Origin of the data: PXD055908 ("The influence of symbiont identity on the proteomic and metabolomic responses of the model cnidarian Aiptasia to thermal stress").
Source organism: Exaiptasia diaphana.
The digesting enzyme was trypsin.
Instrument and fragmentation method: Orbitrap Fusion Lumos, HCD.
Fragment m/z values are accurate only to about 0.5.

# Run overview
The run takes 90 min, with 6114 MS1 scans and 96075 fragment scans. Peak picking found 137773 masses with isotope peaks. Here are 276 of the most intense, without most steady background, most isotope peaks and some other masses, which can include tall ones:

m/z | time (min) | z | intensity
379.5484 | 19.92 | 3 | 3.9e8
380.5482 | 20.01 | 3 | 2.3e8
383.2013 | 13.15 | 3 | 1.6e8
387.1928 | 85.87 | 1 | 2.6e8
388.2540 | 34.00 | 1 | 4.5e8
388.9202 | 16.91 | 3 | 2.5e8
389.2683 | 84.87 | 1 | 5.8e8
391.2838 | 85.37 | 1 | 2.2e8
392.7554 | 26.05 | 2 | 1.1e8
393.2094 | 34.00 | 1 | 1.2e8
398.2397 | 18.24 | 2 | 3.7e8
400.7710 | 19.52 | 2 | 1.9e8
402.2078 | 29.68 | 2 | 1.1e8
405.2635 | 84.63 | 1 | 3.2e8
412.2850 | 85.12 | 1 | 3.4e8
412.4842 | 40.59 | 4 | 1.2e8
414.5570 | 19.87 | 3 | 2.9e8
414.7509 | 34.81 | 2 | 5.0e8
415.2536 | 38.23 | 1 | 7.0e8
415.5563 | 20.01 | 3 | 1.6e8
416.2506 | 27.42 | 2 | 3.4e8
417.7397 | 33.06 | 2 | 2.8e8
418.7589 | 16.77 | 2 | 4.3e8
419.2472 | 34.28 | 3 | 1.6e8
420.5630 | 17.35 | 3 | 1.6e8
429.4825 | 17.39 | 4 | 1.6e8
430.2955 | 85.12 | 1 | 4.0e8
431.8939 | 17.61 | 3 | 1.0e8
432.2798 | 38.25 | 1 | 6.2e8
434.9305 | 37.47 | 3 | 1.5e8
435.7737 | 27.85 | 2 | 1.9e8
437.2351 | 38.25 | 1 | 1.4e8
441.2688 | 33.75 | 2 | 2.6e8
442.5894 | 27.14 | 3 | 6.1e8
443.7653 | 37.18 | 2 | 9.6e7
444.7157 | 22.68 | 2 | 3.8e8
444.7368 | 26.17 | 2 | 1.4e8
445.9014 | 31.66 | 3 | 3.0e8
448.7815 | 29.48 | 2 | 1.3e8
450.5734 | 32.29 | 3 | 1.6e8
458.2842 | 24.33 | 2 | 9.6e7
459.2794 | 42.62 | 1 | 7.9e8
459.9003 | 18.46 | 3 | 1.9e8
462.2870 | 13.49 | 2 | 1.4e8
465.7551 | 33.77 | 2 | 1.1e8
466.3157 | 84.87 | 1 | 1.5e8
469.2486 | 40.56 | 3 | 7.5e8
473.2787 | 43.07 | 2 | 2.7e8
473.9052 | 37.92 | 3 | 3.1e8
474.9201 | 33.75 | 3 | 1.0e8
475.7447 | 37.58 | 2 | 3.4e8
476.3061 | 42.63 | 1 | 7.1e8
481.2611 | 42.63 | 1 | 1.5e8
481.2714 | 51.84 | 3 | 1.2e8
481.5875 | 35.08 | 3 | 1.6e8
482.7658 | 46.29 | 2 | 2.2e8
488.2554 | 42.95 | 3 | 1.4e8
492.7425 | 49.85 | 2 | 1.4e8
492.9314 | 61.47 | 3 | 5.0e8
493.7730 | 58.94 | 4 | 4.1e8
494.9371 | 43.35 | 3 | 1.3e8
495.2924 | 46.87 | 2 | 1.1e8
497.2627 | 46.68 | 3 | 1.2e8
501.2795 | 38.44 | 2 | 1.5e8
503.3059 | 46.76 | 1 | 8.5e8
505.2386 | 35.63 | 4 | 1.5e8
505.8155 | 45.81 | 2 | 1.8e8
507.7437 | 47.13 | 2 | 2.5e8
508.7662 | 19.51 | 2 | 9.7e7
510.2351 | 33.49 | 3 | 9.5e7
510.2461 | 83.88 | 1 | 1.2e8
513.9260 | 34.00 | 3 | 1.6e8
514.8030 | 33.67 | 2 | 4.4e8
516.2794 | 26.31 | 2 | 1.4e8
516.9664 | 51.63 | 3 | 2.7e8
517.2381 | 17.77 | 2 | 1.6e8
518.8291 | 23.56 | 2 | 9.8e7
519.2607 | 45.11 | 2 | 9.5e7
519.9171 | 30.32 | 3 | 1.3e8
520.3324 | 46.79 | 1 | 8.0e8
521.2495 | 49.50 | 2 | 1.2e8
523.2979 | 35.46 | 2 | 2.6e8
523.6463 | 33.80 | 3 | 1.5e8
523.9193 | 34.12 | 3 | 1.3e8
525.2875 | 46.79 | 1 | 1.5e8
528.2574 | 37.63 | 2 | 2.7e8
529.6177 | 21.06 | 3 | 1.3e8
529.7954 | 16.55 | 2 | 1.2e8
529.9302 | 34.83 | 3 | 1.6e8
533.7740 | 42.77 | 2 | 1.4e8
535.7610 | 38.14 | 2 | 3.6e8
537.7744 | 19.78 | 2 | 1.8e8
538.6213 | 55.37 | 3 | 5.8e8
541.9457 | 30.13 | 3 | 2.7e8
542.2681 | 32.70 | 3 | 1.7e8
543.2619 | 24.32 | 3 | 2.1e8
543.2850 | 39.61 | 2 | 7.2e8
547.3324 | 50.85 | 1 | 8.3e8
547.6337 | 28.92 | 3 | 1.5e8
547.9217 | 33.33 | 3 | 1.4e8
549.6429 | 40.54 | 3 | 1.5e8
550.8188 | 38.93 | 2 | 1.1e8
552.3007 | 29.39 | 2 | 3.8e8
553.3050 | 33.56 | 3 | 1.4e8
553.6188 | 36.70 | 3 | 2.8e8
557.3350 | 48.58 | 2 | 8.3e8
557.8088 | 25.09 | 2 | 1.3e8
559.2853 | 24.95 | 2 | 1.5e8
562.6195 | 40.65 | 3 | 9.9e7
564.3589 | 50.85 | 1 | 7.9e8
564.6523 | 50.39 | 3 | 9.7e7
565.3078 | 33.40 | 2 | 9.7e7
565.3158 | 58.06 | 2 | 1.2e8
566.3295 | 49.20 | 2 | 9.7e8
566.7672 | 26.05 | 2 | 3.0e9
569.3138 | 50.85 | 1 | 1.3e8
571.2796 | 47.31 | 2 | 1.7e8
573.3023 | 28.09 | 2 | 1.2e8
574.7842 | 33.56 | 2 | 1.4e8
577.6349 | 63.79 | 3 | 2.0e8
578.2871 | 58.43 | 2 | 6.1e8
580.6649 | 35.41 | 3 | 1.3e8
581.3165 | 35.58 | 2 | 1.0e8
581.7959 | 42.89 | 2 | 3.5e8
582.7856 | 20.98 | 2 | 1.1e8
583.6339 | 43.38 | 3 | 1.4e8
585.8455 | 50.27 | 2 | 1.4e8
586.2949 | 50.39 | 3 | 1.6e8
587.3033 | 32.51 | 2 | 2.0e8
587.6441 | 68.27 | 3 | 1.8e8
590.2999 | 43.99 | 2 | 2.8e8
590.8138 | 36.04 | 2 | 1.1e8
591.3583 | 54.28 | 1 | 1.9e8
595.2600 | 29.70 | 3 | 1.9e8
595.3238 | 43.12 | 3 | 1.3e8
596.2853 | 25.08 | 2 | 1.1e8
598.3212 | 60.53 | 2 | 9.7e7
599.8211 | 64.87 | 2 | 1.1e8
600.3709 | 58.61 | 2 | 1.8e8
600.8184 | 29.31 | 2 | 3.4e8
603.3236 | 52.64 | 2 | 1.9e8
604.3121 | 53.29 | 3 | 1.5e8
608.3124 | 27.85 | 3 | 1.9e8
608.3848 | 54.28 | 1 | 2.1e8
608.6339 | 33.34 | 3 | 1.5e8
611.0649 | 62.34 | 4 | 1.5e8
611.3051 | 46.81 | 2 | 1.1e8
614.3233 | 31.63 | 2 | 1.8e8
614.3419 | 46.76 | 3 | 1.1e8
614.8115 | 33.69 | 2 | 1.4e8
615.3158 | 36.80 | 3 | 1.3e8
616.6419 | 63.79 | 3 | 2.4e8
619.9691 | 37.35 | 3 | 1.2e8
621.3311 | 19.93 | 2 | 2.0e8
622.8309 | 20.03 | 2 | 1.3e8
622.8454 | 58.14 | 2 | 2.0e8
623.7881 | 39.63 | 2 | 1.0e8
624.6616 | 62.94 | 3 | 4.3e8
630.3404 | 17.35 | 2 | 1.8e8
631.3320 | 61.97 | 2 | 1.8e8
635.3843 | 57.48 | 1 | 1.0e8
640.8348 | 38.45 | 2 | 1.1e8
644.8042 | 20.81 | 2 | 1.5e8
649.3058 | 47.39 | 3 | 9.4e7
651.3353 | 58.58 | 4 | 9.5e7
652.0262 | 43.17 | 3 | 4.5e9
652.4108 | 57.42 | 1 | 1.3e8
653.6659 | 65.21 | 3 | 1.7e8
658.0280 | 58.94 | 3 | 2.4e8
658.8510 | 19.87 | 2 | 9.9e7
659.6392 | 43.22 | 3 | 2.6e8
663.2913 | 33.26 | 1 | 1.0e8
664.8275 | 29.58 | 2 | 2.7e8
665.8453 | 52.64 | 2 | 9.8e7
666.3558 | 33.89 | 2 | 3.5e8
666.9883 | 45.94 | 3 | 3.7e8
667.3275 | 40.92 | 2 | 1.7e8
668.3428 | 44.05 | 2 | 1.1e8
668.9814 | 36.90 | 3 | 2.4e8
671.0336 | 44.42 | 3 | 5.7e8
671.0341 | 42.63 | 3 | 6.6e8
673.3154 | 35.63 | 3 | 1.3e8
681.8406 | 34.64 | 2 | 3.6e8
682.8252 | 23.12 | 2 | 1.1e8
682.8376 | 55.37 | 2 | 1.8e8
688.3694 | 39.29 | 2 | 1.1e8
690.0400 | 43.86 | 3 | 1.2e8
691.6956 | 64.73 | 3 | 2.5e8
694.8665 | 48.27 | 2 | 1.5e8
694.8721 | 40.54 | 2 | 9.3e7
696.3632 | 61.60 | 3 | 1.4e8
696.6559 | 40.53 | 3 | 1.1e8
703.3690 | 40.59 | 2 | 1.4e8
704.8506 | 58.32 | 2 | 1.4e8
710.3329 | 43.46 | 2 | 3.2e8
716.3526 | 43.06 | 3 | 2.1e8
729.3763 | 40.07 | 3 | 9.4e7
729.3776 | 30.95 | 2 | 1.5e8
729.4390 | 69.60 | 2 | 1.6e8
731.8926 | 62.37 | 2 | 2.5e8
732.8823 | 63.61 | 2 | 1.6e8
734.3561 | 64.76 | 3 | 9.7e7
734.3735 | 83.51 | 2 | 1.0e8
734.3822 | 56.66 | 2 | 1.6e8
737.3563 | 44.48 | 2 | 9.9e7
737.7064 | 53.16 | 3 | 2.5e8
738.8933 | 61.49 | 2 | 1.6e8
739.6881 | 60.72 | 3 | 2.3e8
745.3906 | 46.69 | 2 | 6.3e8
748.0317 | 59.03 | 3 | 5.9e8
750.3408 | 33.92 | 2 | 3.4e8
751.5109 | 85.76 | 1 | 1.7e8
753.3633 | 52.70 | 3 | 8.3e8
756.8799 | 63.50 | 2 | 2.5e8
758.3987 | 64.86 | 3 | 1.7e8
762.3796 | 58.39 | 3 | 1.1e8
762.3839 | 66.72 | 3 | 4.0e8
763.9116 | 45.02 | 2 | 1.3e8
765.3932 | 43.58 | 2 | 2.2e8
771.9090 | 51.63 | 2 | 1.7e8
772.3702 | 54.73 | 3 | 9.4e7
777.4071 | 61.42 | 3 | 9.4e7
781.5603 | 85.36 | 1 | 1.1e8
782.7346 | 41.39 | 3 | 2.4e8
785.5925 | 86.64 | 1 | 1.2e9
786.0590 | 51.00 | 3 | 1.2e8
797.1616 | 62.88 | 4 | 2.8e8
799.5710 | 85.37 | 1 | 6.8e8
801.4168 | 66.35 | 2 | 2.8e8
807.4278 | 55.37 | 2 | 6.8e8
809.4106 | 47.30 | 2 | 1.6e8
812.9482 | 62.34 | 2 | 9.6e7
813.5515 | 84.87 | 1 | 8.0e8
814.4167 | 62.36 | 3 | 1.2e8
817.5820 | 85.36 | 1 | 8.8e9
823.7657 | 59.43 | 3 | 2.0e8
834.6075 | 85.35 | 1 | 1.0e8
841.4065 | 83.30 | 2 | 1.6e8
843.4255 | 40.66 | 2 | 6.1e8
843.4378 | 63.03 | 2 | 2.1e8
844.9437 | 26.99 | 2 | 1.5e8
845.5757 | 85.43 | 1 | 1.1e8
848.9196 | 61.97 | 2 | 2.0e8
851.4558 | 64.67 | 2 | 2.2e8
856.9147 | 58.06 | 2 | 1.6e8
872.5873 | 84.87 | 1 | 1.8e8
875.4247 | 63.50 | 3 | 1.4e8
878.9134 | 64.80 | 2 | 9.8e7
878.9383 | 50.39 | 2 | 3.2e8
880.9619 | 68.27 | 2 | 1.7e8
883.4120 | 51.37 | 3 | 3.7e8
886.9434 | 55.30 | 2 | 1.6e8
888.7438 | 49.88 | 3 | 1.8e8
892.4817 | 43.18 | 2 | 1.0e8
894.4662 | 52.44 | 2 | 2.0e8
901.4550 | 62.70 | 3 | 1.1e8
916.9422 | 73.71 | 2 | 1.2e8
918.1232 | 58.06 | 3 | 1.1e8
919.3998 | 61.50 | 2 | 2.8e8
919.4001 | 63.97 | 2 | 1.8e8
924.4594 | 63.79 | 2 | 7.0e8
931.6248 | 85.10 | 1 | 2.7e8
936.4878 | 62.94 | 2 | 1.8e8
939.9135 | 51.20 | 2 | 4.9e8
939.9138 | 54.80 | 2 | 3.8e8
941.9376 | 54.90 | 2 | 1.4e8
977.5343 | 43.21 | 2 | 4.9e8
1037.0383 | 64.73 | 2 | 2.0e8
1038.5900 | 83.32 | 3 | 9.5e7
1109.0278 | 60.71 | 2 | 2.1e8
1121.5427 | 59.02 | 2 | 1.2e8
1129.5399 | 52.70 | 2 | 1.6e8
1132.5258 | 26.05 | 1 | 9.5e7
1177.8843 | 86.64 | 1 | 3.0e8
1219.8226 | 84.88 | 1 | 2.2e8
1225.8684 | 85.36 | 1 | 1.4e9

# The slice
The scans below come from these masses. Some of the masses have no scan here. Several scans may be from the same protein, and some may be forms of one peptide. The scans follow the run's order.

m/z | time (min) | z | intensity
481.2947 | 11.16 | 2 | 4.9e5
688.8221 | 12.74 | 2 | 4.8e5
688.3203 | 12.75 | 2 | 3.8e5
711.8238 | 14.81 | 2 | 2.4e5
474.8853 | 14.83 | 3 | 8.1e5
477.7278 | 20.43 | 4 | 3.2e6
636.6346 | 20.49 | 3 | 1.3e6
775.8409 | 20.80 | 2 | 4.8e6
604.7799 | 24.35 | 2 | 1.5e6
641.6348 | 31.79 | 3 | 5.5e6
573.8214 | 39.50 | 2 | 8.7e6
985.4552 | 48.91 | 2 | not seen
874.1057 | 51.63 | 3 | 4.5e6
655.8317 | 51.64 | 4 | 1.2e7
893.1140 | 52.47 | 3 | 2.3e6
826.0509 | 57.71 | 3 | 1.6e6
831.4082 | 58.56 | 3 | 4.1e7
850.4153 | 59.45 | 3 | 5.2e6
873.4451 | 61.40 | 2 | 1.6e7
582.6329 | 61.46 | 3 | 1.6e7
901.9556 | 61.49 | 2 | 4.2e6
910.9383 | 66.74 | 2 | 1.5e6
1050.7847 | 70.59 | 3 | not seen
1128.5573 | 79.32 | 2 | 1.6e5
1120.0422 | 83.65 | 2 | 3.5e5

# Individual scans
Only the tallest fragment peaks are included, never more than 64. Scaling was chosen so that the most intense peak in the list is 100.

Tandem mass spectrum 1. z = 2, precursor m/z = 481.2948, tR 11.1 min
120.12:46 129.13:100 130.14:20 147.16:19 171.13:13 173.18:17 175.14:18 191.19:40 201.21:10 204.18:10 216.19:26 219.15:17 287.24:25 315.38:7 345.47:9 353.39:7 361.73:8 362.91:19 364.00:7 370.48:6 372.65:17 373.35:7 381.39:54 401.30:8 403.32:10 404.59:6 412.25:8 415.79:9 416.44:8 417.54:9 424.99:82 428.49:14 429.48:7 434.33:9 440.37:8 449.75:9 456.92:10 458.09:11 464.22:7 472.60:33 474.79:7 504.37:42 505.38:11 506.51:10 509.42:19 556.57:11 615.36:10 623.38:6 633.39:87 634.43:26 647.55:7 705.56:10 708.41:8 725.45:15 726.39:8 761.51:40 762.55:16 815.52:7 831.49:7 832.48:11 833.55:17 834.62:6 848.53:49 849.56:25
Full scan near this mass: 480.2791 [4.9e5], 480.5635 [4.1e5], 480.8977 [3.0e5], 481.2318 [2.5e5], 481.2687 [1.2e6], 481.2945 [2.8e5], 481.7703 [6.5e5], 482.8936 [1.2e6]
What each peak is: 147.16 y1 +K, 315.38 y3 +PA, 412.25 y4 +P, 509.42 y5 +P, 623.38 y6 +N, 833.55 y8 +PI, 417.54 y8(2+), 647.55 b6, 815.52 b8 +PA, 129.13 y1-18, 201.21 y2-17, 472.60 parent-18(2+), 834.62 y8+i
Rank 1: KPINPPPAK
Confidence in the match: 0.90

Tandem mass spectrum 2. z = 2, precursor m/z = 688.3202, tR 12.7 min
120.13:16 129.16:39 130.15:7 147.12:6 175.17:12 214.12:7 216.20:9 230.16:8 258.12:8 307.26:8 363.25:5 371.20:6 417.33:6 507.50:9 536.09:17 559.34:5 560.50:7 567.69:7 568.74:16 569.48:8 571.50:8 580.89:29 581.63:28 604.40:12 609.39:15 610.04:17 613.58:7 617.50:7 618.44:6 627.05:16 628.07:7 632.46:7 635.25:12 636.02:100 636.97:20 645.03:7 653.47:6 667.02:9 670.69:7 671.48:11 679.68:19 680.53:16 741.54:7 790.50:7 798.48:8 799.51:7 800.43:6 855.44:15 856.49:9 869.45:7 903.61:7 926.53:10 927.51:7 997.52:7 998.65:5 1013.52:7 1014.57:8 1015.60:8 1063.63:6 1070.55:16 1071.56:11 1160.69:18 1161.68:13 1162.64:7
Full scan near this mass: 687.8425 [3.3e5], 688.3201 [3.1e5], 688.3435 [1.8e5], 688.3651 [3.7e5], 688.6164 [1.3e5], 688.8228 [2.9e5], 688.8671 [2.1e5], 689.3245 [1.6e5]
What each peak is: 175.17 y1 +R, 604.40 y6, 741.54 y7 +H, 371.20 y7(2+), 798.48 y8 +G, 855.44 y9 +G, 926.53 y10 +A, 1013.52 y11 +S, 507.50 y11(2+), 1070.55 y12 +G, 536.09 y12(2+), 609.39 y13(2+) +F, 645.03 y14(2+) +A, 363.25 b4, 635.25 b8, 636.02 y14-18(2+), 679.68 parent-18(2+), 120.13 immonium F, 856.49 y9+i, 927.51 y10+i, 1071.56 y12+i
Rank 1: SAFGSAGGHSSSAPR
Confidence in the match: 0.99

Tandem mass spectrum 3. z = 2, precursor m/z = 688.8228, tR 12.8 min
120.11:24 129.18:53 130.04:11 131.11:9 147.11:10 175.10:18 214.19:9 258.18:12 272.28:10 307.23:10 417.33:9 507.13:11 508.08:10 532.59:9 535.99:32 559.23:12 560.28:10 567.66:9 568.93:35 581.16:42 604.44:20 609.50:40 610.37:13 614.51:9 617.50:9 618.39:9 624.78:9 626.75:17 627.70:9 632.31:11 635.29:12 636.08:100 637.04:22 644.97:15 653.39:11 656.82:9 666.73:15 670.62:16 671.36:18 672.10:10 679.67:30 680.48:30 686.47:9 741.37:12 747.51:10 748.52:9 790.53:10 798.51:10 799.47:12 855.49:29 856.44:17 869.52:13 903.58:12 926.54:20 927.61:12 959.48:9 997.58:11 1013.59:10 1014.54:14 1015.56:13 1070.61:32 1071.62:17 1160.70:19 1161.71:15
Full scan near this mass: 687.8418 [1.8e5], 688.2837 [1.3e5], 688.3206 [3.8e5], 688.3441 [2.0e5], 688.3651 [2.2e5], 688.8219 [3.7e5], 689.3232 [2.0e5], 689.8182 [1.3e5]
What each peak is: 175.10 y1 +R, 272.28 y2 +P, 604.44 y6, 741.37 y7 +H, 798.51 y8 +G, 855.49 y9 +G, 926.54 y10 +A, 1013.59 y11 +S, 1070.61 y12 +G, 535.99 y12(2+), 609.50 y13(2+) +F, 644.97 y14(2+) +A, 635.29 b8, 636.08 y14-18(2+), 679.67 parent-18(2+), 120.11 immonium F, 856.44 y9+i, 927.61 y10+i, 1071.62 y12+i
Rank 1: SAFGSAGGHSSSAPR picked at isotope +1
Confidence in the match: 0.99

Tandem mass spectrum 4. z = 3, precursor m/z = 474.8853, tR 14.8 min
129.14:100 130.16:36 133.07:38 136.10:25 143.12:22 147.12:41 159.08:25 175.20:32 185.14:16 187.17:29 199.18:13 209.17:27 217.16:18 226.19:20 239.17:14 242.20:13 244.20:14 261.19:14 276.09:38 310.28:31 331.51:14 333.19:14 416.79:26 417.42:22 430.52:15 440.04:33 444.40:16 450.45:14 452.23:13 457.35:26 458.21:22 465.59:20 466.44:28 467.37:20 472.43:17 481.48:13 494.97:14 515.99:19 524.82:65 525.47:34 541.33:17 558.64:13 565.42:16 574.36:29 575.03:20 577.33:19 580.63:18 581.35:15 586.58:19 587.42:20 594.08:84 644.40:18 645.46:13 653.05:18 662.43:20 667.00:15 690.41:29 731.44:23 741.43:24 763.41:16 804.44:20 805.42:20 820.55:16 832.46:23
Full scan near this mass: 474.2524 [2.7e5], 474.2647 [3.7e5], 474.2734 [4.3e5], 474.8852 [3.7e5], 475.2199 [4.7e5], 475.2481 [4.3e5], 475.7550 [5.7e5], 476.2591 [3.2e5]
What each peak is: 175.20 y1 +R, 450.45 y3 +FK, 587.42 y4 +H, 644.40 y5 +G, 731.44 y6 +S, 832.46 y7 +T, 416.79 y7(2+), 481.48 y8(2+) +E, 524.82 y9(2+) +S, 574.36 y10(2+) +V, 276.09 b2 +DC[+57.0215]
Rank 1: DC[+57.0215]VSETSGHFKR
Confidence in the match: 0.99

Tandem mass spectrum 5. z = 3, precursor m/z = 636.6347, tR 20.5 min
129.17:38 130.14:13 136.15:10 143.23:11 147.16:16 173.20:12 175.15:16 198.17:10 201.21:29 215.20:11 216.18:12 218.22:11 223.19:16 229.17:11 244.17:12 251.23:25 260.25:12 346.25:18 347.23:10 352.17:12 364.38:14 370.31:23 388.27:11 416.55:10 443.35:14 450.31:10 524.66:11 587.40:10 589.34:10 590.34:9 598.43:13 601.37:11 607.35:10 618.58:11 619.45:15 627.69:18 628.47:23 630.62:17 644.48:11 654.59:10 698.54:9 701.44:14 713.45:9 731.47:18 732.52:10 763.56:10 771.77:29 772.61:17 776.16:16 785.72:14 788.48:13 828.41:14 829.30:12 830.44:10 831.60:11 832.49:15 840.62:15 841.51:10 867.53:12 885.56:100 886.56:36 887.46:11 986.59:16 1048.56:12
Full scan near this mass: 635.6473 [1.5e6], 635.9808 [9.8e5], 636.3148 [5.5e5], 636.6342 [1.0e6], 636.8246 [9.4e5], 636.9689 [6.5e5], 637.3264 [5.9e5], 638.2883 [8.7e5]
Against scan 4, this peptide measures about 485.25 Da heavier. Recurring here: scan 4's y1, y3, y4, y5, y6 and y7.
What each peak is: 175.15 y1 +R, 450.31 y3 +FK, 587.40 y4 +H, 644.48 y5 +G, 731.47 y6 +S, 832.49 y7 +T, 1048.56 y9 +SE, 654.59 y11(2+) +C[+57.0215]V, 776.16 y13(2+) +KD, 840.62 y14(2+) +E, 229.17 b2 +DL, 601.37 b5 +EKD, 589.34 b10(2+), 867.53 b15(2+), 713.45 y6-18, 201.21 a2, 732.52 y6+i
Rank 1: DLEKDC[+57.0215]VSETSGHFKR
Confidence in the match: 0.99

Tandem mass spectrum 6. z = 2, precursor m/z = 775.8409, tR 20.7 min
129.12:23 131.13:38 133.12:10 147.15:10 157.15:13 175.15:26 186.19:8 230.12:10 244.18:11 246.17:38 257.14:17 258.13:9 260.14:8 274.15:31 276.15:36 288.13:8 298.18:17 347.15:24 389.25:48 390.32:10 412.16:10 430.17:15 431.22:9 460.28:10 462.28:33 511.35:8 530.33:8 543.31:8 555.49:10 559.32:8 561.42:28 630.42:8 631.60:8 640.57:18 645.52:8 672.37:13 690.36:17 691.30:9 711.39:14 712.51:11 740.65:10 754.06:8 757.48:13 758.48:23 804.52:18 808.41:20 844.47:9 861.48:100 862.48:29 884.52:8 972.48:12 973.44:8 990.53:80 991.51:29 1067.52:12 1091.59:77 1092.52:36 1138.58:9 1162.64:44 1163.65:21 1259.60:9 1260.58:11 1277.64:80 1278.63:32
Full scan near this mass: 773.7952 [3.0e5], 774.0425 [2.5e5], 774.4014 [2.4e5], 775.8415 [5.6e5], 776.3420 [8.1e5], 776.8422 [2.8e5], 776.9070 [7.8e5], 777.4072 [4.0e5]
What each peak is: 175.15 y1 +R, 462.28 y4 +SEA, 804.52 y7 +NEV, 861.48 y8 +G, 990.53 y9 +E, 1091.59 y10 +T, 1162.64 y11 +A, 1277.64 y12 +D, 274.15 b2 +LC[+57.0215], 389.25 b3 +D, 460.28 b4 +A, 157.15 y1-18, 1259.60 y12-18, 1260.58 y12-17, 543.31 b5-18, 246.17 a2 or y2, 561.42 y5 or b5, 672.37 b6-18 or y6-18, 690.36 b6 or y6, 844.47 y8-17 or b8-17, 972.48 b9-18 or y9-18, 390.32 b3+i, 862.48 y8+i, 991.51 y9+i, 1092.52 y10+i, 1163.65 y11+i, 1278.63 y12+i
Rank 1: LC[+57.0215]DATEGNEVSEAR
Confidence in the match: 0.99

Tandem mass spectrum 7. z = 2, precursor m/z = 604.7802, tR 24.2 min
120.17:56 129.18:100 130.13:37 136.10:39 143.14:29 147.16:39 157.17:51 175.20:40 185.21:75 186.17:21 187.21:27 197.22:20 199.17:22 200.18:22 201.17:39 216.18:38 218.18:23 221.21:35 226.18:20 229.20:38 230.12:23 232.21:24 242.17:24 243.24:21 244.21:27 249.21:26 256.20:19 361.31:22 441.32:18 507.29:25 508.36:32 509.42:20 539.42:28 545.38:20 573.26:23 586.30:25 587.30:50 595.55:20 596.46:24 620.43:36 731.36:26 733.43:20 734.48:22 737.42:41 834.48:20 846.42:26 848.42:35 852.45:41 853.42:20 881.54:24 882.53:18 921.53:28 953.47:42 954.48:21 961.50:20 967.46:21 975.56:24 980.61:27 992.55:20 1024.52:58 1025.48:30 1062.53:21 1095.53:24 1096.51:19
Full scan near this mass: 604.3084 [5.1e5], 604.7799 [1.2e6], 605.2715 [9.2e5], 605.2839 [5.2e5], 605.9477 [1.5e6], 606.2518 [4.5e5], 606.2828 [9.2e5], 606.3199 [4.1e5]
What each peak is: 175.20 y1 +R, 232.21 y2 +G, 361.31 y3 +E, 508.36 y4 +F, 737.42 y6 +ND, 852.45 y7 +D, 953.47 y8 +T, 1024.52 y9 +A, 1095.53 y10 +A, 185.21 b2 +LA, 256.20 b3 +A, 586.30 b6 +TDN, 848.42 b8 +DF, 157.17 a2, 120.17 immonium F, 853.42 y7+i, 954.48 y8+i, 1025.48 y9+i, 1096.51 y10+i
Rank 1: LAATDNDFEGR
Confidence in the match: 0.99

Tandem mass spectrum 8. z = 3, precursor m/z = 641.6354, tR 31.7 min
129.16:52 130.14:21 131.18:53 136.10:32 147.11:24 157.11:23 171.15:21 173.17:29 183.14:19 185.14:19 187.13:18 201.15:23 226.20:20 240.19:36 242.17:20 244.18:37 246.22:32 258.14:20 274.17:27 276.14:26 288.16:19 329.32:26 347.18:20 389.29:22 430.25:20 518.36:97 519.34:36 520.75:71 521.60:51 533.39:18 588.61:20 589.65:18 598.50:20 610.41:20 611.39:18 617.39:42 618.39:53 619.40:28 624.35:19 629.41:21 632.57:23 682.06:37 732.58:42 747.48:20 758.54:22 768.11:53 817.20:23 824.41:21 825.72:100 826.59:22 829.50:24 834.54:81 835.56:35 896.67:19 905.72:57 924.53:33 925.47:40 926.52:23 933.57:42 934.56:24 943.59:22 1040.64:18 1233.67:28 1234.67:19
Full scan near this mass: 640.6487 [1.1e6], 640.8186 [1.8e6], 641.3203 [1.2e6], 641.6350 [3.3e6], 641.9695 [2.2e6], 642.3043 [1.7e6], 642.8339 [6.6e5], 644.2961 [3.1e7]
Against scan 6, the neutral mass is about 372.22 Da heavier. The peaks in common include scan 6's b2 and b3. Shifted by that mass: scan 6's y4 to 834.54 (y7 here), y8 to 1233.67 (y11 here).
What each peak is: 147.11 y1 +K, 244.18 y2 +P, 618.39 y5 +ARF, 747.48 y6 +E, 834.54 y7 +S, 933.57 y8 +V, 1233.67 y11 +GNE, 617.39 y11(2+), 682.06 y12(2+) +E, 732.58 y13(2+) +T, 768.11 y14(2+) +A, 825.72 y15(2+) +D, 905.72 y16(2+) +C[+57.0215], 274.17 b2 +LC[+57.0215], 389.29 b3 +D, 129.16 y1-18, 226.20 y2-18, 246.22 a2, 588.61 b11(2+) or y10(2+), 619.40 y5+i, 835.56 y7+i, 934.56 y8+i, 1234.67 y11+i
Rank 1: LC[+57.0215]DATEGNEVSEARFPK
Confidence in the match: 0.99

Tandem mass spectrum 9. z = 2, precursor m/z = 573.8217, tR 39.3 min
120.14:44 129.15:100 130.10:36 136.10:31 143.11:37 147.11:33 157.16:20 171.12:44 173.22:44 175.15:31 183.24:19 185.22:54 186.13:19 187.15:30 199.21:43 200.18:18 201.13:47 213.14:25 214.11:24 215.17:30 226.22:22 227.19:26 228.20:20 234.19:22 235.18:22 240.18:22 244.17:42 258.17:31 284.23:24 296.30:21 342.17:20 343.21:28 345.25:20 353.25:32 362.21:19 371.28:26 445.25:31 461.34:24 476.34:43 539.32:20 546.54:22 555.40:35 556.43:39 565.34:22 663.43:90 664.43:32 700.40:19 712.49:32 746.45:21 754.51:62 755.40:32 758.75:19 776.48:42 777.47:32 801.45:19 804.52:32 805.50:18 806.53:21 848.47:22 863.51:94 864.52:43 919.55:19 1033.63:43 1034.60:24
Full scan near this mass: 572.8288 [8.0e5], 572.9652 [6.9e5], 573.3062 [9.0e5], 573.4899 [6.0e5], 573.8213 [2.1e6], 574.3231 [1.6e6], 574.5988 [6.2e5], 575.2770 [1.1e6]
What each peak is: 147.11 y1 +K, 234.19 y2 +S, 362.21 y3 +Q, 461.34 y4 +V, 663.43 y6 +SD, 776.48 y7 +I, 863.51 y8 +S, 1033.63 y10 +GL, 171.12 b2 +LG, 284.23 b3 +L, 371.28 b4 +S, 129.15 y1-18, 345.25 y3-17, 353.25 b4-18, 143.11 a2, 343.21 a4, 664.43 y6+i, 864.52 y8+i, 1034.60 y10+i
Rank 1: LGLSISDVQSK
Confidence in the match: 0.99

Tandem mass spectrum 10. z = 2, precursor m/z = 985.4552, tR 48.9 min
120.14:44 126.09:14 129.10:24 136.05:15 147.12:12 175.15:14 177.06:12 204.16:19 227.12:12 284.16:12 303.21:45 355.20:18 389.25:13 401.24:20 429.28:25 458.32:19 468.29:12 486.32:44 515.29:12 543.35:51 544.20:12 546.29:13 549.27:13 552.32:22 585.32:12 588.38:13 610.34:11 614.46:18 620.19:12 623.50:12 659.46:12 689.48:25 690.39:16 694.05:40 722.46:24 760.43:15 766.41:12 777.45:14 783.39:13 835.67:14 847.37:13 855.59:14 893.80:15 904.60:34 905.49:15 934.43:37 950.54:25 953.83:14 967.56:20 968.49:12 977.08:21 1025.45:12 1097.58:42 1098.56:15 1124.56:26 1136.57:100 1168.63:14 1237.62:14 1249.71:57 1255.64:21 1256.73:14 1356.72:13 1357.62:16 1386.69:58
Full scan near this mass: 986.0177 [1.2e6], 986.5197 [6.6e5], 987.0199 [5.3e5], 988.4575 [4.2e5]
What each peak is: 147.12 y1 +K, 204.16 y2 +G, 389.25 y4 +GQ, 552.32 y5 +Y, 689.48 y6 +H, 760.43 y7 +A, 847.37 y8 +S, 934.43 y9 +S, 1097.58 y10 +Y, 549.27 y10(2+), 1168.63 y11 +A, 1255.64 y12 +S, 1356.72 y13 +T, 429.28 b4, 486.32 b5 +G, 543.35 b6 +G, 614.46 b7 +A, 129.10 y1-18, 1237.62 y12-18, 468.29 b5-18, 401.24 a4, 458.32 a5, 515.29 a6, 120.14 immonium F, 136.05 immonium Y, 544.20 b6+i, 1098.56 y10+i, 1256.73 y12+i
Rank 1: [-17.0265]-QLGFGGATSAYSSAHYGQGK
Confidence in the match: 0.99

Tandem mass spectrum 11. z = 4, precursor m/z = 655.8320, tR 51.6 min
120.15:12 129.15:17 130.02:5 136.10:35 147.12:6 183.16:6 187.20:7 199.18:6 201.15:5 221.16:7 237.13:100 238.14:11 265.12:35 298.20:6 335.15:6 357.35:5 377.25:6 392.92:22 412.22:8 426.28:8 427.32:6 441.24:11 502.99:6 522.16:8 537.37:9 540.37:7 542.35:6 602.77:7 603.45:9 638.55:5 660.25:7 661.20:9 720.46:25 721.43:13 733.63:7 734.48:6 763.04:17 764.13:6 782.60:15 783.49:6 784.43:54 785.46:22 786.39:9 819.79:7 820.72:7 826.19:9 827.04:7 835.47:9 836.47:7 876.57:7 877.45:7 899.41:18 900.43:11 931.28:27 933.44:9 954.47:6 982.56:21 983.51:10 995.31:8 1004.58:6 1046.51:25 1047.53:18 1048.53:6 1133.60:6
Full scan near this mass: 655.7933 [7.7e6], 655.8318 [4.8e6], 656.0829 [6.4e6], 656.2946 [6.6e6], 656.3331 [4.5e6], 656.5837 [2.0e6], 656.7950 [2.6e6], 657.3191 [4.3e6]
What each peak is: 147.12 y1 +K, 265.12 y4(2+) +LLR, 933.44 y7 +DC[+57.0215]E, 1004.58 y8 +A, 502.99 y8(2+), 1133.60 y9 +E, 602.77 y10(2+) +A, 660.25 y11(2+) +D, 782.60 y13(2+) +PF, 522.16 y13(3+), 826.19 y14(2+) +S, 931.28 y16(2+) +PI, 995.31 y17(2+) +K, 763.04 y20(3+) +PTV, 221.16 b2 +YG, 335.15 b3 +N, 1046.51 b19(2+), 129.15 y1-18, 835.47 b16-18(2+), 120.15 immonium F, 136.10 immonium Y
Rank 1: YGNPTVKPISPFDAEADC[+57.0215]ELLRK
Confidence in the match: 0.99

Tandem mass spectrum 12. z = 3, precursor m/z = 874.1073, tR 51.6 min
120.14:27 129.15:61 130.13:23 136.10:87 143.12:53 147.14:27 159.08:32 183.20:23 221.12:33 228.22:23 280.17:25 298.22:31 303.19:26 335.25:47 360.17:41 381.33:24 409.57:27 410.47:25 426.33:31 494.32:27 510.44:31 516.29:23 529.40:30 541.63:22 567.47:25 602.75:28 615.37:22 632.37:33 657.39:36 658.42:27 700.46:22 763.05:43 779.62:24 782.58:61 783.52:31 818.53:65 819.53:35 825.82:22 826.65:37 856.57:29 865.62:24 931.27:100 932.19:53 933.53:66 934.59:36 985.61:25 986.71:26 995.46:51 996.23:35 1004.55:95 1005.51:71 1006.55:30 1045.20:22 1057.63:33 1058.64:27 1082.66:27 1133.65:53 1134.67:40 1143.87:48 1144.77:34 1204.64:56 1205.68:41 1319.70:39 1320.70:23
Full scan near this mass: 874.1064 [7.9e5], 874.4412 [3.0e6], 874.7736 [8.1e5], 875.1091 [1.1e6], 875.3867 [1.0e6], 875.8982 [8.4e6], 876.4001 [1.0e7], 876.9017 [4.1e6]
Same neutral mass as scan 11, in a different charge state and at about the same time. Shared peaks include scan 11's y1, y7, y8, y9, y13(2+), y16(2+), y17(2+) and y20(3+).
What each peak is: 147.14 y1 +K, 303.19 y2 +R, 529.40 y4 +LL, 818.53 y6 +C[+57.0215]E, 933.53 y7 +D, 1004.55 y8 +A, 1133.65 y9 +E, 567.47 y9(2+), 1204.64 y10 +A, 1319.70 y11 +D, 782.58 y13(2+) +PF, 931.27 y16(2+) +PIS, 995.46 y17(2+) +K, 1143.87 y20(2+) +PTV, 763.05 y20(3+), 221.12 b2 +YG, 335.25 b3 +N, 632.37 b6 +PTV, 1057.63 b10, 129.15 y1-18, 516.29 b5-17, 615.37 b6-17, 825.82 y14(2+) or b22(3+), 120.14 immonium F, 136.10 immonium Y, 819.53 y6+i, 934.59 y7+i, 1005.51 y8+i, 1058.64 b10+i, 1134.67 y9+i, 1205.68 y10+i, 1320.70 y11+i
Rank 1: YGNPTVKPISPFDAEADC[+57.0215]ELLRK
Confidence in the match: 0.99

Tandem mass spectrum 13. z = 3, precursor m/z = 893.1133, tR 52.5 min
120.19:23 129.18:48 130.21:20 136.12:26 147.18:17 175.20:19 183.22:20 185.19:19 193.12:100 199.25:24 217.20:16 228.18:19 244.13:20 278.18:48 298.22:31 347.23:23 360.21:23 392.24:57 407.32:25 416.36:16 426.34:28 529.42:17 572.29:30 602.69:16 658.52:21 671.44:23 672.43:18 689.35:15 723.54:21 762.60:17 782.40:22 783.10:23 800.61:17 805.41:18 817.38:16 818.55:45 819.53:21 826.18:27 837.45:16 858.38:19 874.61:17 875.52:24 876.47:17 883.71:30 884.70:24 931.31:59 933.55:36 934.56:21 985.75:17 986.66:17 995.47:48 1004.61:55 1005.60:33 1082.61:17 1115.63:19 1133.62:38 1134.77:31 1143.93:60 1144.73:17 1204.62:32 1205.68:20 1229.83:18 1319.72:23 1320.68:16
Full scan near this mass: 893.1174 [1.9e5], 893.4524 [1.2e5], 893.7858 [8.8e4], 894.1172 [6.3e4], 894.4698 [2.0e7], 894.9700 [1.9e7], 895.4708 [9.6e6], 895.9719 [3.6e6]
Relative to scan 12, this peptide measures about 57.02 Da heavier. Shared peaks include scan 12's y8, y9, y10, y11, y13(2+), y16(2+), y17(2+) and y20(2+). Shifted by that mass: scan 12's b2 to 278.18, b3 to 392.24, b6 to 689.35.
What each peak is: 147.18 y1 +K, 416.36 y3 +LR, 529.42 y4 +L, 658.52 y5 +E, 818.55 y6 +C[+57.0215], 933.55 y7 +D, 1004.61 y8 +A, 1133.62 y9 +E, 1204.62 y10 +A, 1319.72 y11 +D, 782.40 y13(2+) +PF, 826.18 y14(2+) +S, 931.31 y16(2+) +PI, 995.47 y17(2+) +K, 1143.93 y20(2+) +PTV, 278.18 b2 +[+57.0215]-YG, 392.24 b3 +N, 689.35 b6 +PTV, 837.45 b15(2+), 129.18 y1-18, 1115.63 y9-18, 572.29 b5-18, 193.12 a1, 120.19 immonium F, 136.12 immonium Y, 819.53 y6+i, 934.56 y7+i, 1005.60 y8+i, 1134.77 y9+i, 1205.68 y10+i, 1320.68 y11+i
Rank 1: [+57.0215]-YGNPTVKPISPFDAEADC[+57.0215]ELLRK
Confidence in the match: 0.70

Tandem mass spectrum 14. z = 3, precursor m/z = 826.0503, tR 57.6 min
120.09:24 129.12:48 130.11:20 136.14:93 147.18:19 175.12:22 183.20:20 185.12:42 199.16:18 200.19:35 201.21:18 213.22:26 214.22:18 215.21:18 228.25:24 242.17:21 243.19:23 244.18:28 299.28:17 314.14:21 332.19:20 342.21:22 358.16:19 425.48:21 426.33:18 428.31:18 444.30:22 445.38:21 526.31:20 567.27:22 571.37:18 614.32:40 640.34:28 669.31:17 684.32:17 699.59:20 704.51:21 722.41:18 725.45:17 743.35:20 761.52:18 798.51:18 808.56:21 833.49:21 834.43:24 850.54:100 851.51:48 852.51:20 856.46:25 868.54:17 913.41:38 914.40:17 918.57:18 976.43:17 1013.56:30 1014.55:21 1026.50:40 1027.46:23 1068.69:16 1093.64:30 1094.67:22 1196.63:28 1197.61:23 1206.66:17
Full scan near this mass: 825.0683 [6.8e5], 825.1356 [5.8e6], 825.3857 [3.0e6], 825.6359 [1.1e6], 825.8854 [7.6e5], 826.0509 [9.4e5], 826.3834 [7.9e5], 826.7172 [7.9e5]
What each peak is: 147.18 y1 +K, 228.25 y4(2+) +GNH, 526.31 y5 +A, 640.34 y6 +N, 850.54 y8 +PL, 1013.56 y9 +Y, 444.30 b4, 743.35 b7 +EAV, 856.46 b8 +L, 913.41 b9 +G, 1026.50 b10 +L, 976.43 b17(2+), 129.12 y1-18, 833.49 y8-17, 244.18 a2, 136.14 immonium Y, 851.51 y8+i, 914.40 b9+i, 1014.55 y9+i, 1027.46 b10+i
Rank 1: C[+39.9949]KGDEAVLGLC[+57.0215]NYYPLNAGNHK
Confidence in the match: 0.60

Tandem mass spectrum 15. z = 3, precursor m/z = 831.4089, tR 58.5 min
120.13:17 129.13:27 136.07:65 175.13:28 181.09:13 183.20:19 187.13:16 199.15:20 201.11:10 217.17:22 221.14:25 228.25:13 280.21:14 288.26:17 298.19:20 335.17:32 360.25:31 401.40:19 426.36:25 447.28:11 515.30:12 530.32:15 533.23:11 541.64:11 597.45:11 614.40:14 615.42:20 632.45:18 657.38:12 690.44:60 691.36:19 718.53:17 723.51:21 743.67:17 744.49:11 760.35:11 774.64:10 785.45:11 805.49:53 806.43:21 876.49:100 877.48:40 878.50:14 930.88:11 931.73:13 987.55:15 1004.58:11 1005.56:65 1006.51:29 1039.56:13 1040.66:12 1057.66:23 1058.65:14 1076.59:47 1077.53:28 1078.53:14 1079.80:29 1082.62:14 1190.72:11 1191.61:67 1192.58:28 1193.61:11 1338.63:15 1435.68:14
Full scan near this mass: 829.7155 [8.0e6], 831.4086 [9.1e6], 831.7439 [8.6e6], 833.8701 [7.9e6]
Compared with scan 11, this peptide measures about 128.09 Da lighter. The peaks in common include that scan's b2 and b3. Moved by the same mass, divided by the ion's charge: scan 11's y7 to 805.49 (y6 here), y8 to 876.49 (y7 here), y9 to 1005.56 (y8 here), y13(2+) to 718.53 (y12(2+) here).
What each peak is: 175.13 y1 +R, 288.26 y2 +L, 401.40 y3 +L, 530.32 y4 +E, 690.44 y5 +C[+57.0215], 805.49 y6 +D, 876.49 y7 +A, 1005.56 y8 +E, 1076.59 y9 +A, 1191.61 y10 +D, 1338.63 y11 +F, 1435.68 y12 +P, 718.53 y12(2+), 1079.80 y19(2+), 221.14 b2 +YG, 335.17 b3 +N, 533.23 b5 +PT, 632.45 b6 +V, 760.35 b7 +K, 1057.66 b10 +PIS, 987.55 y8-18, 515.30 b5-18, 614.40 b6-18, 1039.56 b10-18, 120.13 immonium F, 136.07 immonium Y, 691.36 y5+i, 806.43 y6+i, 877.48 y7+i, 1006.51 y8+i, 1058.65 b10+i, 1077.53 y9+i, 1192.58 y10+i
Rank 1: YGNPTVKPISPFDAEADC[+57.0215]ELLR
Confidence in the match: 0.99

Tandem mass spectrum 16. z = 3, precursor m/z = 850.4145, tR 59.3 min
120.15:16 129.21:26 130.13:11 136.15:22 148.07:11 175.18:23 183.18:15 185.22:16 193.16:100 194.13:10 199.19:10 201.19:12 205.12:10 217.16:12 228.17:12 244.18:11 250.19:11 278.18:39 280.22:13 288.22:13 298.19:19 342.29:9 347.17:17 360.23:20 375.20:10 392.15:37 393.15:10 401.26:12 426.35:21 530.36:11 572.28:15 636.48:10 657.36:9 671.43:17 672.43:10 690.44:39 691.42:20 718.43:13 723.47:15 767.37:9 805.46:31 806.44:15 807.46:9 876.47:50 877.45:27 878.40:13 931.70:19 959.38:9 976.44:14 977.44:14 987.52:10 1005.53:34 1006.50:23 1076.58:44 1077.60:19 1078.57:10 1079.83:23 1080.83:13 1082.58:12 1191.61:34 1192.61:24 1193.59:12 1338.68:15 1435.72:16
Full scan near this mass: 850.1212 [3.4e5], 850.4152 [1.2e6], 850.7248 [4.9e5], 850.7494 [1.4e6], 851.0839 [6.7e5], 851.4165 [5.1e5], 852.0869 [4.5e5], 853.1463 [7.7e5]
Compared with scan 15, this peptide measures about 57.02 Da heavier. The peaks in common include scan 15's y7, y8, y9, y10, y11, y12, y12(2+) and y19(2+). Moved by the same mass: that scan's b2 to 278.18, b3 to 392.15.
What each peak is: 175.18 y1 +R, 288.22 y2 +L, 401.26 y3 +L, 201.19 y3(2+), 530.36 y4 +E, 690.44 y5 +C[+57.0215], 805.46 y6 +D, 876.47 y7 +A, 1005.53 y8 +E, 1076.58 y9 +A, 1191.61 y10 +D, 1338.68 y11 +F, 1435.72 y12 +P, 718.43 y12(2+), 1079.83 y19(2+), 278.18 b2 +[+57.0215]-YG, 392.15 b3 +N, 987.52 y8-18, 375.20 b3-17, 572.28 b5-18, 193.16 a1, 250.19 a2, 120.15 immonium F, 136.15 immonium Y, 393.15 b3+i, 691.42 y5+i, 806.44 y6+i, 877.45 y7+i, 1006.50 y8+i, 1077.60 y9+i, 1192.61 y10+i
Rank 1: [+57.0215]-YGNPTVKPISPFDAEADC[+57.0215]ELLR
Confidence in the match: 0.70

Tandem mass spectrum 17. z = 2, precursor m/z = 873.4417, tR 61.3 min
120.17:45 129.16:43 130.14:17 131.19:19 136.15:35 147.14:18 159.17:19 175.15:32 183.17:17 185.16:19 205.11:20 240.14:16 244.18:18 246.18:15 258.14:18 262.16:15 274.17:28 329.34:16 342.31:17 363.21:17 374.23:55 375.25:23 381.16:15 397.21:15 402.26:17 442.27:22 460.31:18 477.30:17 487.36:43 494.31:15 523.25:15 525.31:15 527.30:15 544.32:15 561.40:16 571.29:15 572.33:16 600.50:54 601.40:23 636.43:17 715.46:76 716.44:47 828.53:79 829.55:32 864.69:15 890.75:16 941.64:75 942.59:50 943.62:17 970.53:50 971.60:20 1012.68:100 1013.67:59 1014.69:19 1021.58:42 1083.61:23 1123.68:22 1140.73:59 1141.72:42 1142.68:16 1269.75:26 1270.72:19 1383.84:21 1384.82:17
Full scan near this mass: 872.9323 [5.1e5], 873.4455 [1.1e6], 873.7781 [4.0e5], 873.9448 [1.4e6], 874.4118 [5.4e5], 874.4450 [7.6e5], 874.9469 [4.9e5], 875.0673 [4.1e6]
What each peak is: 175.15 y1 +R, 374.23 y3 +AQ, 487.36 y4 +I, 600.50 y5 +I, 715.46 y6 +D, 828.53 y7 +I, 941.64 y8 +L, 1012.68 y9 +A, 1140.73 y10 +Q, 1269.75 y11 +E, 1383.84 y12 +N, 205.11 b2 +GM[+15.9949], 262.16 b3 +G, 363.21 b4 +T, 477.30 b5 +N, 1123.68 y10-17, 244.18 b3-18, 460.31 b5-17, 864.69 parent-18(2+), 601.40 y5+i, 829.55 y7+i, 942.59 y8+i, 1013.67 y9+i, 1141.72 y10+i, 1270.72 y11+i, 1384.82 y12+i
Rank 1: GM[+15.9949]GTNEQALIDIIAQR
Confidence in the match: 0.99

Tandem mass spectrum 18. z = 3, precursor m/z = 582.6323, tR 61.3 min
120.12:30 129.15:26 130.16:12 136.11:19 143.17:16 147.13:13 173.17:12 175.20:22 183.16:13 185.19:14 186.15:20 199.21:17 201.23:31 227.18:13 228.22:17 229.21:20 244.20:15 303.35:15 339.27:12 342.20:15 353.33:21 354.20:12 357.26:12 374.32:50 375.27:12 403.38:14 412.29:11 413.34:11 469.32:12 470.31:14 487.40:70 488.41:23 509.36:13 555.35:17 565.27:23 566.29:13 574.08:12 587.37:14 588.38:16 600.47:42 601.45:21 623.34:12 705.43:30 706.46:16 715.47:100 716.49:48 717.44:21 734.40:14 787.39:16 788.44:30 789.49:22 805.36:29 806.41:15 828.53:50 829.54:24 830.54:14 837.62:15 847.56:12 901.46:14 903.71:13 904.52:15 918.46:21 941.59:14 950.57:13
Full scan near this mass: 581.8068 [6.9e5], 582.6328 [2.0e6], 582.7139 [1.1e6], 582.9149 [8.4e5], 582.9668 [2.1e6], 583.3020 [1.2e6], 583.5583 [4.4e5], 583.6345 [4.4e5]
The same neutral mass as scan 17, at another charge and at about the same time. The peaks in common include scan 17's y1, y3, y4, y5, y6, y7 and y8.
What each peak is: 175.20 y1 +R, 303.35 y2 +Q, 374.32 y3 +A, 487.40 y4 +I, 600.47 y5 +I, 715.47 y6 +D, 828.53 y7 +I, 941.59 y8 +L, 734.40 b7, 805.36 b8 +A, 403.38 b8(2+), 918.46 b9 +L, 574.08 b11(2+) +ID, 357.26 y3-17, 469.32 y4-18, 470.31 y4-17, 787.39 b8-18, 244.20 y4(2+) or b3-18, 375.27 y3+i, 488.41 y4+i, 601.45 y5+i, 716.49 y6+i, 806.41 b8+i, 829.54 y7+i
Rank 1: GM[+15.9949]GTNEQALIDIIAQR
Confidence in the match: 0.99

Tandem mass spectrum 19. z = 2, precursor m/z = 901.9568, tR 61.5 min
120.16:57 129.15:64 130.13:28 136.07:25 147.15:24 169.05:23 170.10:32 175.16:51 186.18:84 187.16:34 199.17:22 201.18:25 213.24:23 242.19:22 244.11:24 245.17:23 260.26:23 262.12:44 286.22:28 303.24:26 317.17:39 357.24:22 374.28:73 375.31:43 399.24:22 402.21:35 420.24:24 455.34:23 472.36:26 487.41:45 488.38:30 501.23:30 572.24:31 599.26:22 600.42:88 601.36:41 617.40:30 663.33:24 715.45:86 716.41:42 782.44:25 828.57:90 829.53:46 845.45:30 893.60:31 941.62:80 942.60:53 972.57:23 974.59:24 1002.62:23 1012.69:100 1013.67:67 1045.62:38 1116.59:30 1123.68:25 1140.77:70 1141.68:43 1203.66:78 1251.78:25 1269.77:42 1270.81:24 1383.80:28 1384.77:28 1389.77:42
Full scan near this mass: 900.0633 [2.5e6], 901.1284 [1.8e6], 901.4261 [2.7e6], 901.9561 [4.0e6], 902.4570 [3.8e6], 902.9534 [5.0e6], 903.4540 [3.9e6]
Against scan 18, the neutral mass is about 57.02 Da heavier. The peaks in common include scan 18's y1, y2, y3, y4, y5, y6, y7 and y8.
What each peak is: 175.16 y1 +R, 303.24 y2 +Q, 374.28 y3 +A, 487.41 y4 +I, 600.42 y5 +I, 715.45 y6 +D, 828.57 y7 +I, 941.62 y8 +L, 1012.69 y9 +A, 1140.77 y10 +Q, 1269.77 y11 +E, 1383.80 y12 +N, 262.12 b2 +[+57.0215]-GM[+15.9949], 420.24 b4 +GT, 663.33 b6 +NE, 1203.66 b11, 286.22 y2-17, 357.24 y3-17, 1123.68 y10-17, 1251.78 y11-18, 244.11 b2-18, 402.21 b4-18, 601.36 y5+i, 716.41 y6+i, 829.53 y7+i, 942.60 y8+i, 1013.67 y9+i, 1141.68 y10+i, 1270.81 y11+i, 1384.77 y12+i
Rank 1: [+57.0215]-GM[+15.9949]GTNEQALIDIIAQR
Confidence in the match: 0.70

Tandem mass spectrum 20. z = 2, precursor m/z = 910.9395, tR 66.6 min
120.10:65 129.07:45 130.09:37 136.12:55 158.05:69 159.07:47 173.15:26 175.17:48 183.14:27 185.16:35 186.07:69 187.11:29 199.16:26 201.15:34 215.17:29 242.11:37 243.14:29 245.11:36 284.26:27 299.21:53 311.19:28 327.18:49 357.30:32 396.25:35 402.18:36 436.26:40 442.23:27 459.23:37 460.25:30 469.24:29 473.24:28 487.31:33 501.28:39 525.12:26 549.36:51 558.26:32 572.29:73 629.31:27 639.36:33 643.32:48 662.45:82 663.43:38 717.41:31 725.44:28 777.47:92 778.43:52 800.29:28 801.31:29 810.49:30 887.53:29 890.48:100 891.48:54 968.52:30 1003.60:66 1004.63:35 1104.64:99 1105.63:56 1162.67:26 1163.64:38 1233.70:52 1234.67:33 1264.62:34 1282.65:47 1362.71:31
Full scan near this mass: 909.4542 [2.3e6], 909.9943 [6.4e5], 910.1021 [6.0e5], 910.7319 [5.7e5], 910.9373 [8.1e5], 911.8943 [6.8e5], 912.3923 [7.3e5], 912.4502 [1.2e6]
What each peak is: 175.17 y1 +R, 436.26 y3 +C[+57.0215]T, 549.36 y4 +L, 662.45 y5 +I, 777.47 y6 +D, 890.48 y7 +I, 1003.60 y8 +L, 1104.64 y9 +T, 1233.70 y10 +E, 1362.71 y11 +E, 186.07 b2 +[+57.0215]-GA, 243.14 b3 +G, 459.23 b5 +TD, 717.41 b7 +EE, 442.23 b5-17, 800.29 b8-18, 801.31 b8-17, 158.05 a2, 215.17 a3, 663.43 y5+i, 778.43 y6+i, 891.48 y7+i, 1004.63 y8+i, 1105.63 y9+i, 1234.67 y10+i
Rank 1: [+57.0215]-GAGTDEETLIDILC[+57.0215]TR
Confidence in the match: 0.55

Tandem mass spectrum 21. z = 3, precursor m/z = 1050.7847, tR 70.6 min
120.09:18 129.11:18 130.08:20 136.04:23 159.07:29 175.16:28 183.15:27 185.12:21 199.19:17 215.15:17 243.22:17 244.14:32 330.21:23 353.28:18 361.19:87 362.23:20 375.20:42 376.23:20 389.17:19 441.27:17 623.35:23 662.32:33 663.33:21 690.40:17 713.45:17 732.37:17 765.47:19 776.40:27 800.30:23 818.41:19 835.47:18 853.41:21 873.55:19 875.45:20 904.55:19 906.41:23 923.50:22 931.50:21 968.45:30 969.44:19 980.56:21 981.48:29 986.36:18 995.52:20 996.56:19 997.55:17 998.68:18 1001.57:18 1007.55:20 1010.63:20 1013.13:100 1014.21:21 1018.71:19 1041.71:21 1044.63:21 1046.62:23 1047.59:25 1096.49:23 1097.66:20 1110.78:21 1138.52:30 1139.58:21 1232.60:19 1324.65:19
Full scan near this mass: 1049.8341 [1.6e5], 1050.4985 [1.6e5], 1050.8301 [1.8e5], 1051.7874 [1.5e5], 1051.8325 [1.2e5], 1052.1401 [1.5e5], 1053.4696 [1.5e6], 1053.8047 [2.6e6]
What each peak is: 175.16 y1 +R, 361.19 y2 +W, 623.35 y4 +FD, 853.41 y6 +DD, 968.45 y7 +D, 1096.49 y8 +K, 662.32 y10(2+) +NL, 1013.13 y25(3+), 931.50 b9, 1018.71 b18-18(2+), 183.15 a2, 120.09 immonium F, 136.04 immonium Y, 159.07 immonium W, 362.23 y2+i, 969.44 y7+i, 1097.66 y8+i
Rank 1: IPPGGC[+57.0215]SFDLDWC[+57.0215]GYTNLKDDDFDWR picked at isotope +1
Confidence in the match: 0.85

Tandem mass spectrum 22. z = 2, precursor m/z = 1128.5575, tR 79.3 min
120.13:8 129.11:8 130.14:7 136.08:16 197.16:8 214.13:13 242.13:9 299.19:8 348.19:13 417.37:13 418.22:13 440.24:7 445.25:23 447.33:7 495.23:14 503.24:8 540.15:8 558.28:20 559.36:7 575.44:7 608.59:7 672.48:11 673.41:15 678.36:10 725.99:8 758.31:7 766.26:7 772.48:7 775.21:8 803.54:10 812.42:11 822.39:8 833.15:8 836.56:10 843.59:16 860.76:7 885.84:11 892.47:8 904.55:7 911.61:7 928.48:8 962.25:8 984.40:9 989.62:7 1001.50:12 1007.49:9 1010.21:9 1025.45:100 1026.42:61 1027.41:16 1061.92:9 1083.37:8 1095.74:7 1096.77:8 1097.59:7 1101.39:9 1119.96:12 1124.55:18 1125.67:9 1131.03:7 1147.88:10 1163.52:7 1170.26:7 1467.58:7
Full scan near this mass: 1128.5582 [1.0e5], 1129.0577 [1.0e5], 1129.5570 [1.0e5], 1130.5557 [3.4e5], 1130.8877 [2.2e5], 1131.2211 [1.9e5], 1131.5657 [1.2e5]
What each peak is: 348.19 y4, 495.23 y5 +F, 608.59 y6 +L, 928.48 y8 +C[+57.0215]C[+57.0215], 1025.45 y9 +P, 1124.55 y10 +V, 1467.58 y13 +ETL, 242.13 b2 +QL, 299.19 b3 +G, 575.44 b5 +YL, 129.11 y1-18, 1007.49 y9-18, 445.25 b4-17, 558.28 b5-17, 672.48 b6-18, 673.41 b6-17, 772.48 b7-17, 1001.50 b9-18, 214.13 a2, 120.13 immonium F, 136.08 immonium Y, 559.36 b5-17+i, 1026.42 y9+i, 1125.67 y10+i
Rank 1: QLGYLDVETLVPC[+57.0215]C[+57.0215]LFGSGK
Confidence in the match: 0.99

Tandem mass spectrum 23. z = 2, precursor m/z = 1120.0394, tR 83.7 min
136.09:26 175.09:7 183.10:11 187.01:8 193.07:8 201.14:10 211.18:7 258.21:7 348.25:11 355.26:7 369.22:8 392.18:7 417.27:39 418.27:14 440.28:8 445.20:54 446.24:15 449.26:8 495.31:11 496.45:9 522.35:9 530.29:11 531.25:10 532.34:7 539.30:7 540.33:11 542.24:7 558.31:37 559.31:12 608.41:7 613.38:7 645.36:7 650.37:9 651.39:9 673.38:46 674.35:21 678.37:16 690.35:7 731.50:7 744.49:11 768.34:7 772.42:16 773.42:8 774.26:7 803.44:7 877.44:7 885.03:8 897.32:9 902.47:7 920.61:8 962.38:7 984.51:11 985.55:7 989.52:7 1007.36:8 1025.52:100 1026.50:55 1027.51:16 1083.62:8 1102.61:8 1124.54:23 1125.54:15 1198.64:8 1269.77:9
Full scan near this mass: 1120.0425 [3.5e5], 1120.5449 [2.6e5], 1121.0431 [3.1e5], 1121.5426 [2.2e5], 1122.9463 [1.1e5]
Compared with scan 22, this peptide measures about 17.04 Da lighter. Recurring here: that scan's y4, y5, y6, y9 and y10. Moved by the same mass: that scan's b5 to 558.31.
What each peak is: 348.25 y4, 495.31 y5 +F, 608.41 y6 +L, 768.34 y7 +C[+57.0215], 1025.52 y9 +PC[+57.0215], 1124.54 y10 +V, 445.20 b4, 558.31 b5 +L, 673.38 b6 +D, 772.42 b7 +V, 540.33 b5-18, 984.51 b9-18, 417.27 a4, 530.29 a5, 645.36 a6, 744.49 a7, 136.09 immonium Y, 446.24 b4+i, 559.31 b5+i, 674.35 b6+i, 773.42 b7+i, 1026.50 y9+i, 1125.54 y10+i
Rank 1: [-17.0265]-QLGYLDVETLVPC[+57.0215]C[+57.0215]LFGSGK
Confidence in the match: 0.99

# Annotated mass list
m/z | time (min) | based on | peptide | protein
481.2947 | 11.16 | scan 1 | KPINPPPAK | Uncharacterized protein (A0A913WQJ2)
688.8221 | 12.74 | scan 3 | SAFGSAGGHSSSAPR picked at isotope +1 | Uncharacterized protein (A0A913WQJ2)
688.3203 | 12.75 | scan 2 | SAFGSAGGHSSSAPR | Uncharacterized protein (A0A913WQJ2)
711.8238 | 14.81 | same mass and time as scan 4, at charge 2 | DC[+57.0215]VSETSGHFKR | Annexin (A0A913XIL6)
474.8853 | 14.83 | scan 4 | DC[+57.0215]VSETSGHFKR | Annexin (A0A913XIL6)
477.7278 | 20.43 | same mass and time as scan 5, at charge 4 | DLEKDC[+57.0215]VSETSGHFKR | Annexin (A0A913XIL6)
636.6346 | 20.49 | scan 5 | DLEKDC[+57.0215]VSETSGHFKR | Annexin (A0A913XIL6)
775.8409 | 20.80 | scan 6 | LC[+57.0215]DATEGNEVSEAR | Uncharacterized protein (A0A913WQJ2)
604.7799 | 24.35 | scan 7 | LAATDNDFEGR | Uncharacterized protein (A0A913WQJ2)
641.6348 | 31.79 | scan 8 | LC[+57.0215]DATEGNEVSEARFPK | Uncharacterized protein (A0A913WQJ2)
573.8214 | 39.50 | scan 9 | LGLSISDVQSK | Uncharacterized protein (A0A913WQJ2)
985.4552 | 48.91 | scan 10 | [-17.0265]-QLGFGGATSAYSSAHYGQGK | Uncharacterized protein (A0A913WQJ2)
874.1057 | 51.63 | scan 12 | YGNPTVKPISPFDAEADC[+57.0215]ELLRK | Annexin (A0A913XIL6)
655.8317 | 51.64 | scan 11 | YGNPTVKPISPFDAEADC[+57.0215]ELLRK | Annexin (A0A913XIL6)
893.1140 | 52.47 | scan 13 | [+57.0215]-YGNPTVKPISPFDAEADC[+57.0215]ELLRK (uncertain) | Annexin (A0A913XIL6), if the peptide is right
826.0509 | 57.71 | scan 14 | C[+39.9949]KGDEAVLGLC[+57.0215]NYYPLNAGNHK (uncertain) | Uncharacterized protein (A0A913WQJ2), if the peptide is right
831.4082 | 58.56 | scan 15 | YGNPTVKPISPFDAEADC[+57.0215]ELLR | Annexin (A0A913XIL6)
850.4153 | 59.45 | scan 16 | [+57.0215]-YGNPTVKPISPFDAEADC[+57.0215]ELLR (uncertain) | Annexin (A0A913XIL6), if the peptide is right
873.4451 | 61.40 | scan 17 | GM[+15.9949]GTNEQALIDIIAQR | Annexin (A0A913XIL6)
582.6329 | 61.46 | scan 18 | GM[+15.9949]GTNEQALIDIIAQR | Annexin (A0A913XIL6)
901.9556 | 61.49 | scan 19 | [+57.0215]-GM[+15.9949]GTNEQALIDIIAQR (uncertain) | Annexin (A0A913XIL6), if the peptide is right
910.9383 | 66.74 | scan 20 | [+57.0215]-GAGTDEETLIDILC[+57.0215]TR (uncertain) | Annexin (A0A913XIL6), if the peptide is right
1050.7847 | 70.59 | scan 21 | IPPGGC[+57.0215]SFDLDWC[+57.0215]GYTNLKDDDFDWR picked at isotope +1 | Uncharacterized protein (A0A913WQJ2)
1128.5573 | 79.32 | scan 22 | QLGYLDVETLVPC[+57.0215]C[+57.0215]LFGSGK | Uncharacterized protein (A0A913WQJ2)
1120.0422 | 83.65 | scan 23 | [-17.0265]-QLGYLDVETLVPC[+57.0215]C[+57.0215]LFGSGK | Uncharacterized protein (A0A913WQJ2)

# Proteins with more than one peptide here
- Scans 1, 2, 3, 6, 7, 8, 9, 10, 21, 22 and 23: 9 peptides of Uncharacterized protein (A0A913WQJ2). These scans cover residues 136-161, 354-373, 424-434, 462-481, 674-701, 801-809 and 845-859 of its 888 residues. Scan 14 may belong here too.
- Scans 4, 5, 11, 12, 15, 17 and 18: 5 peptides of Annexin (A0A913XIL6). These scans cover residues 221-243, 247-262 and 353-368 of its 536 residues. Scans 13, 16, 19 and 20 may belong here too.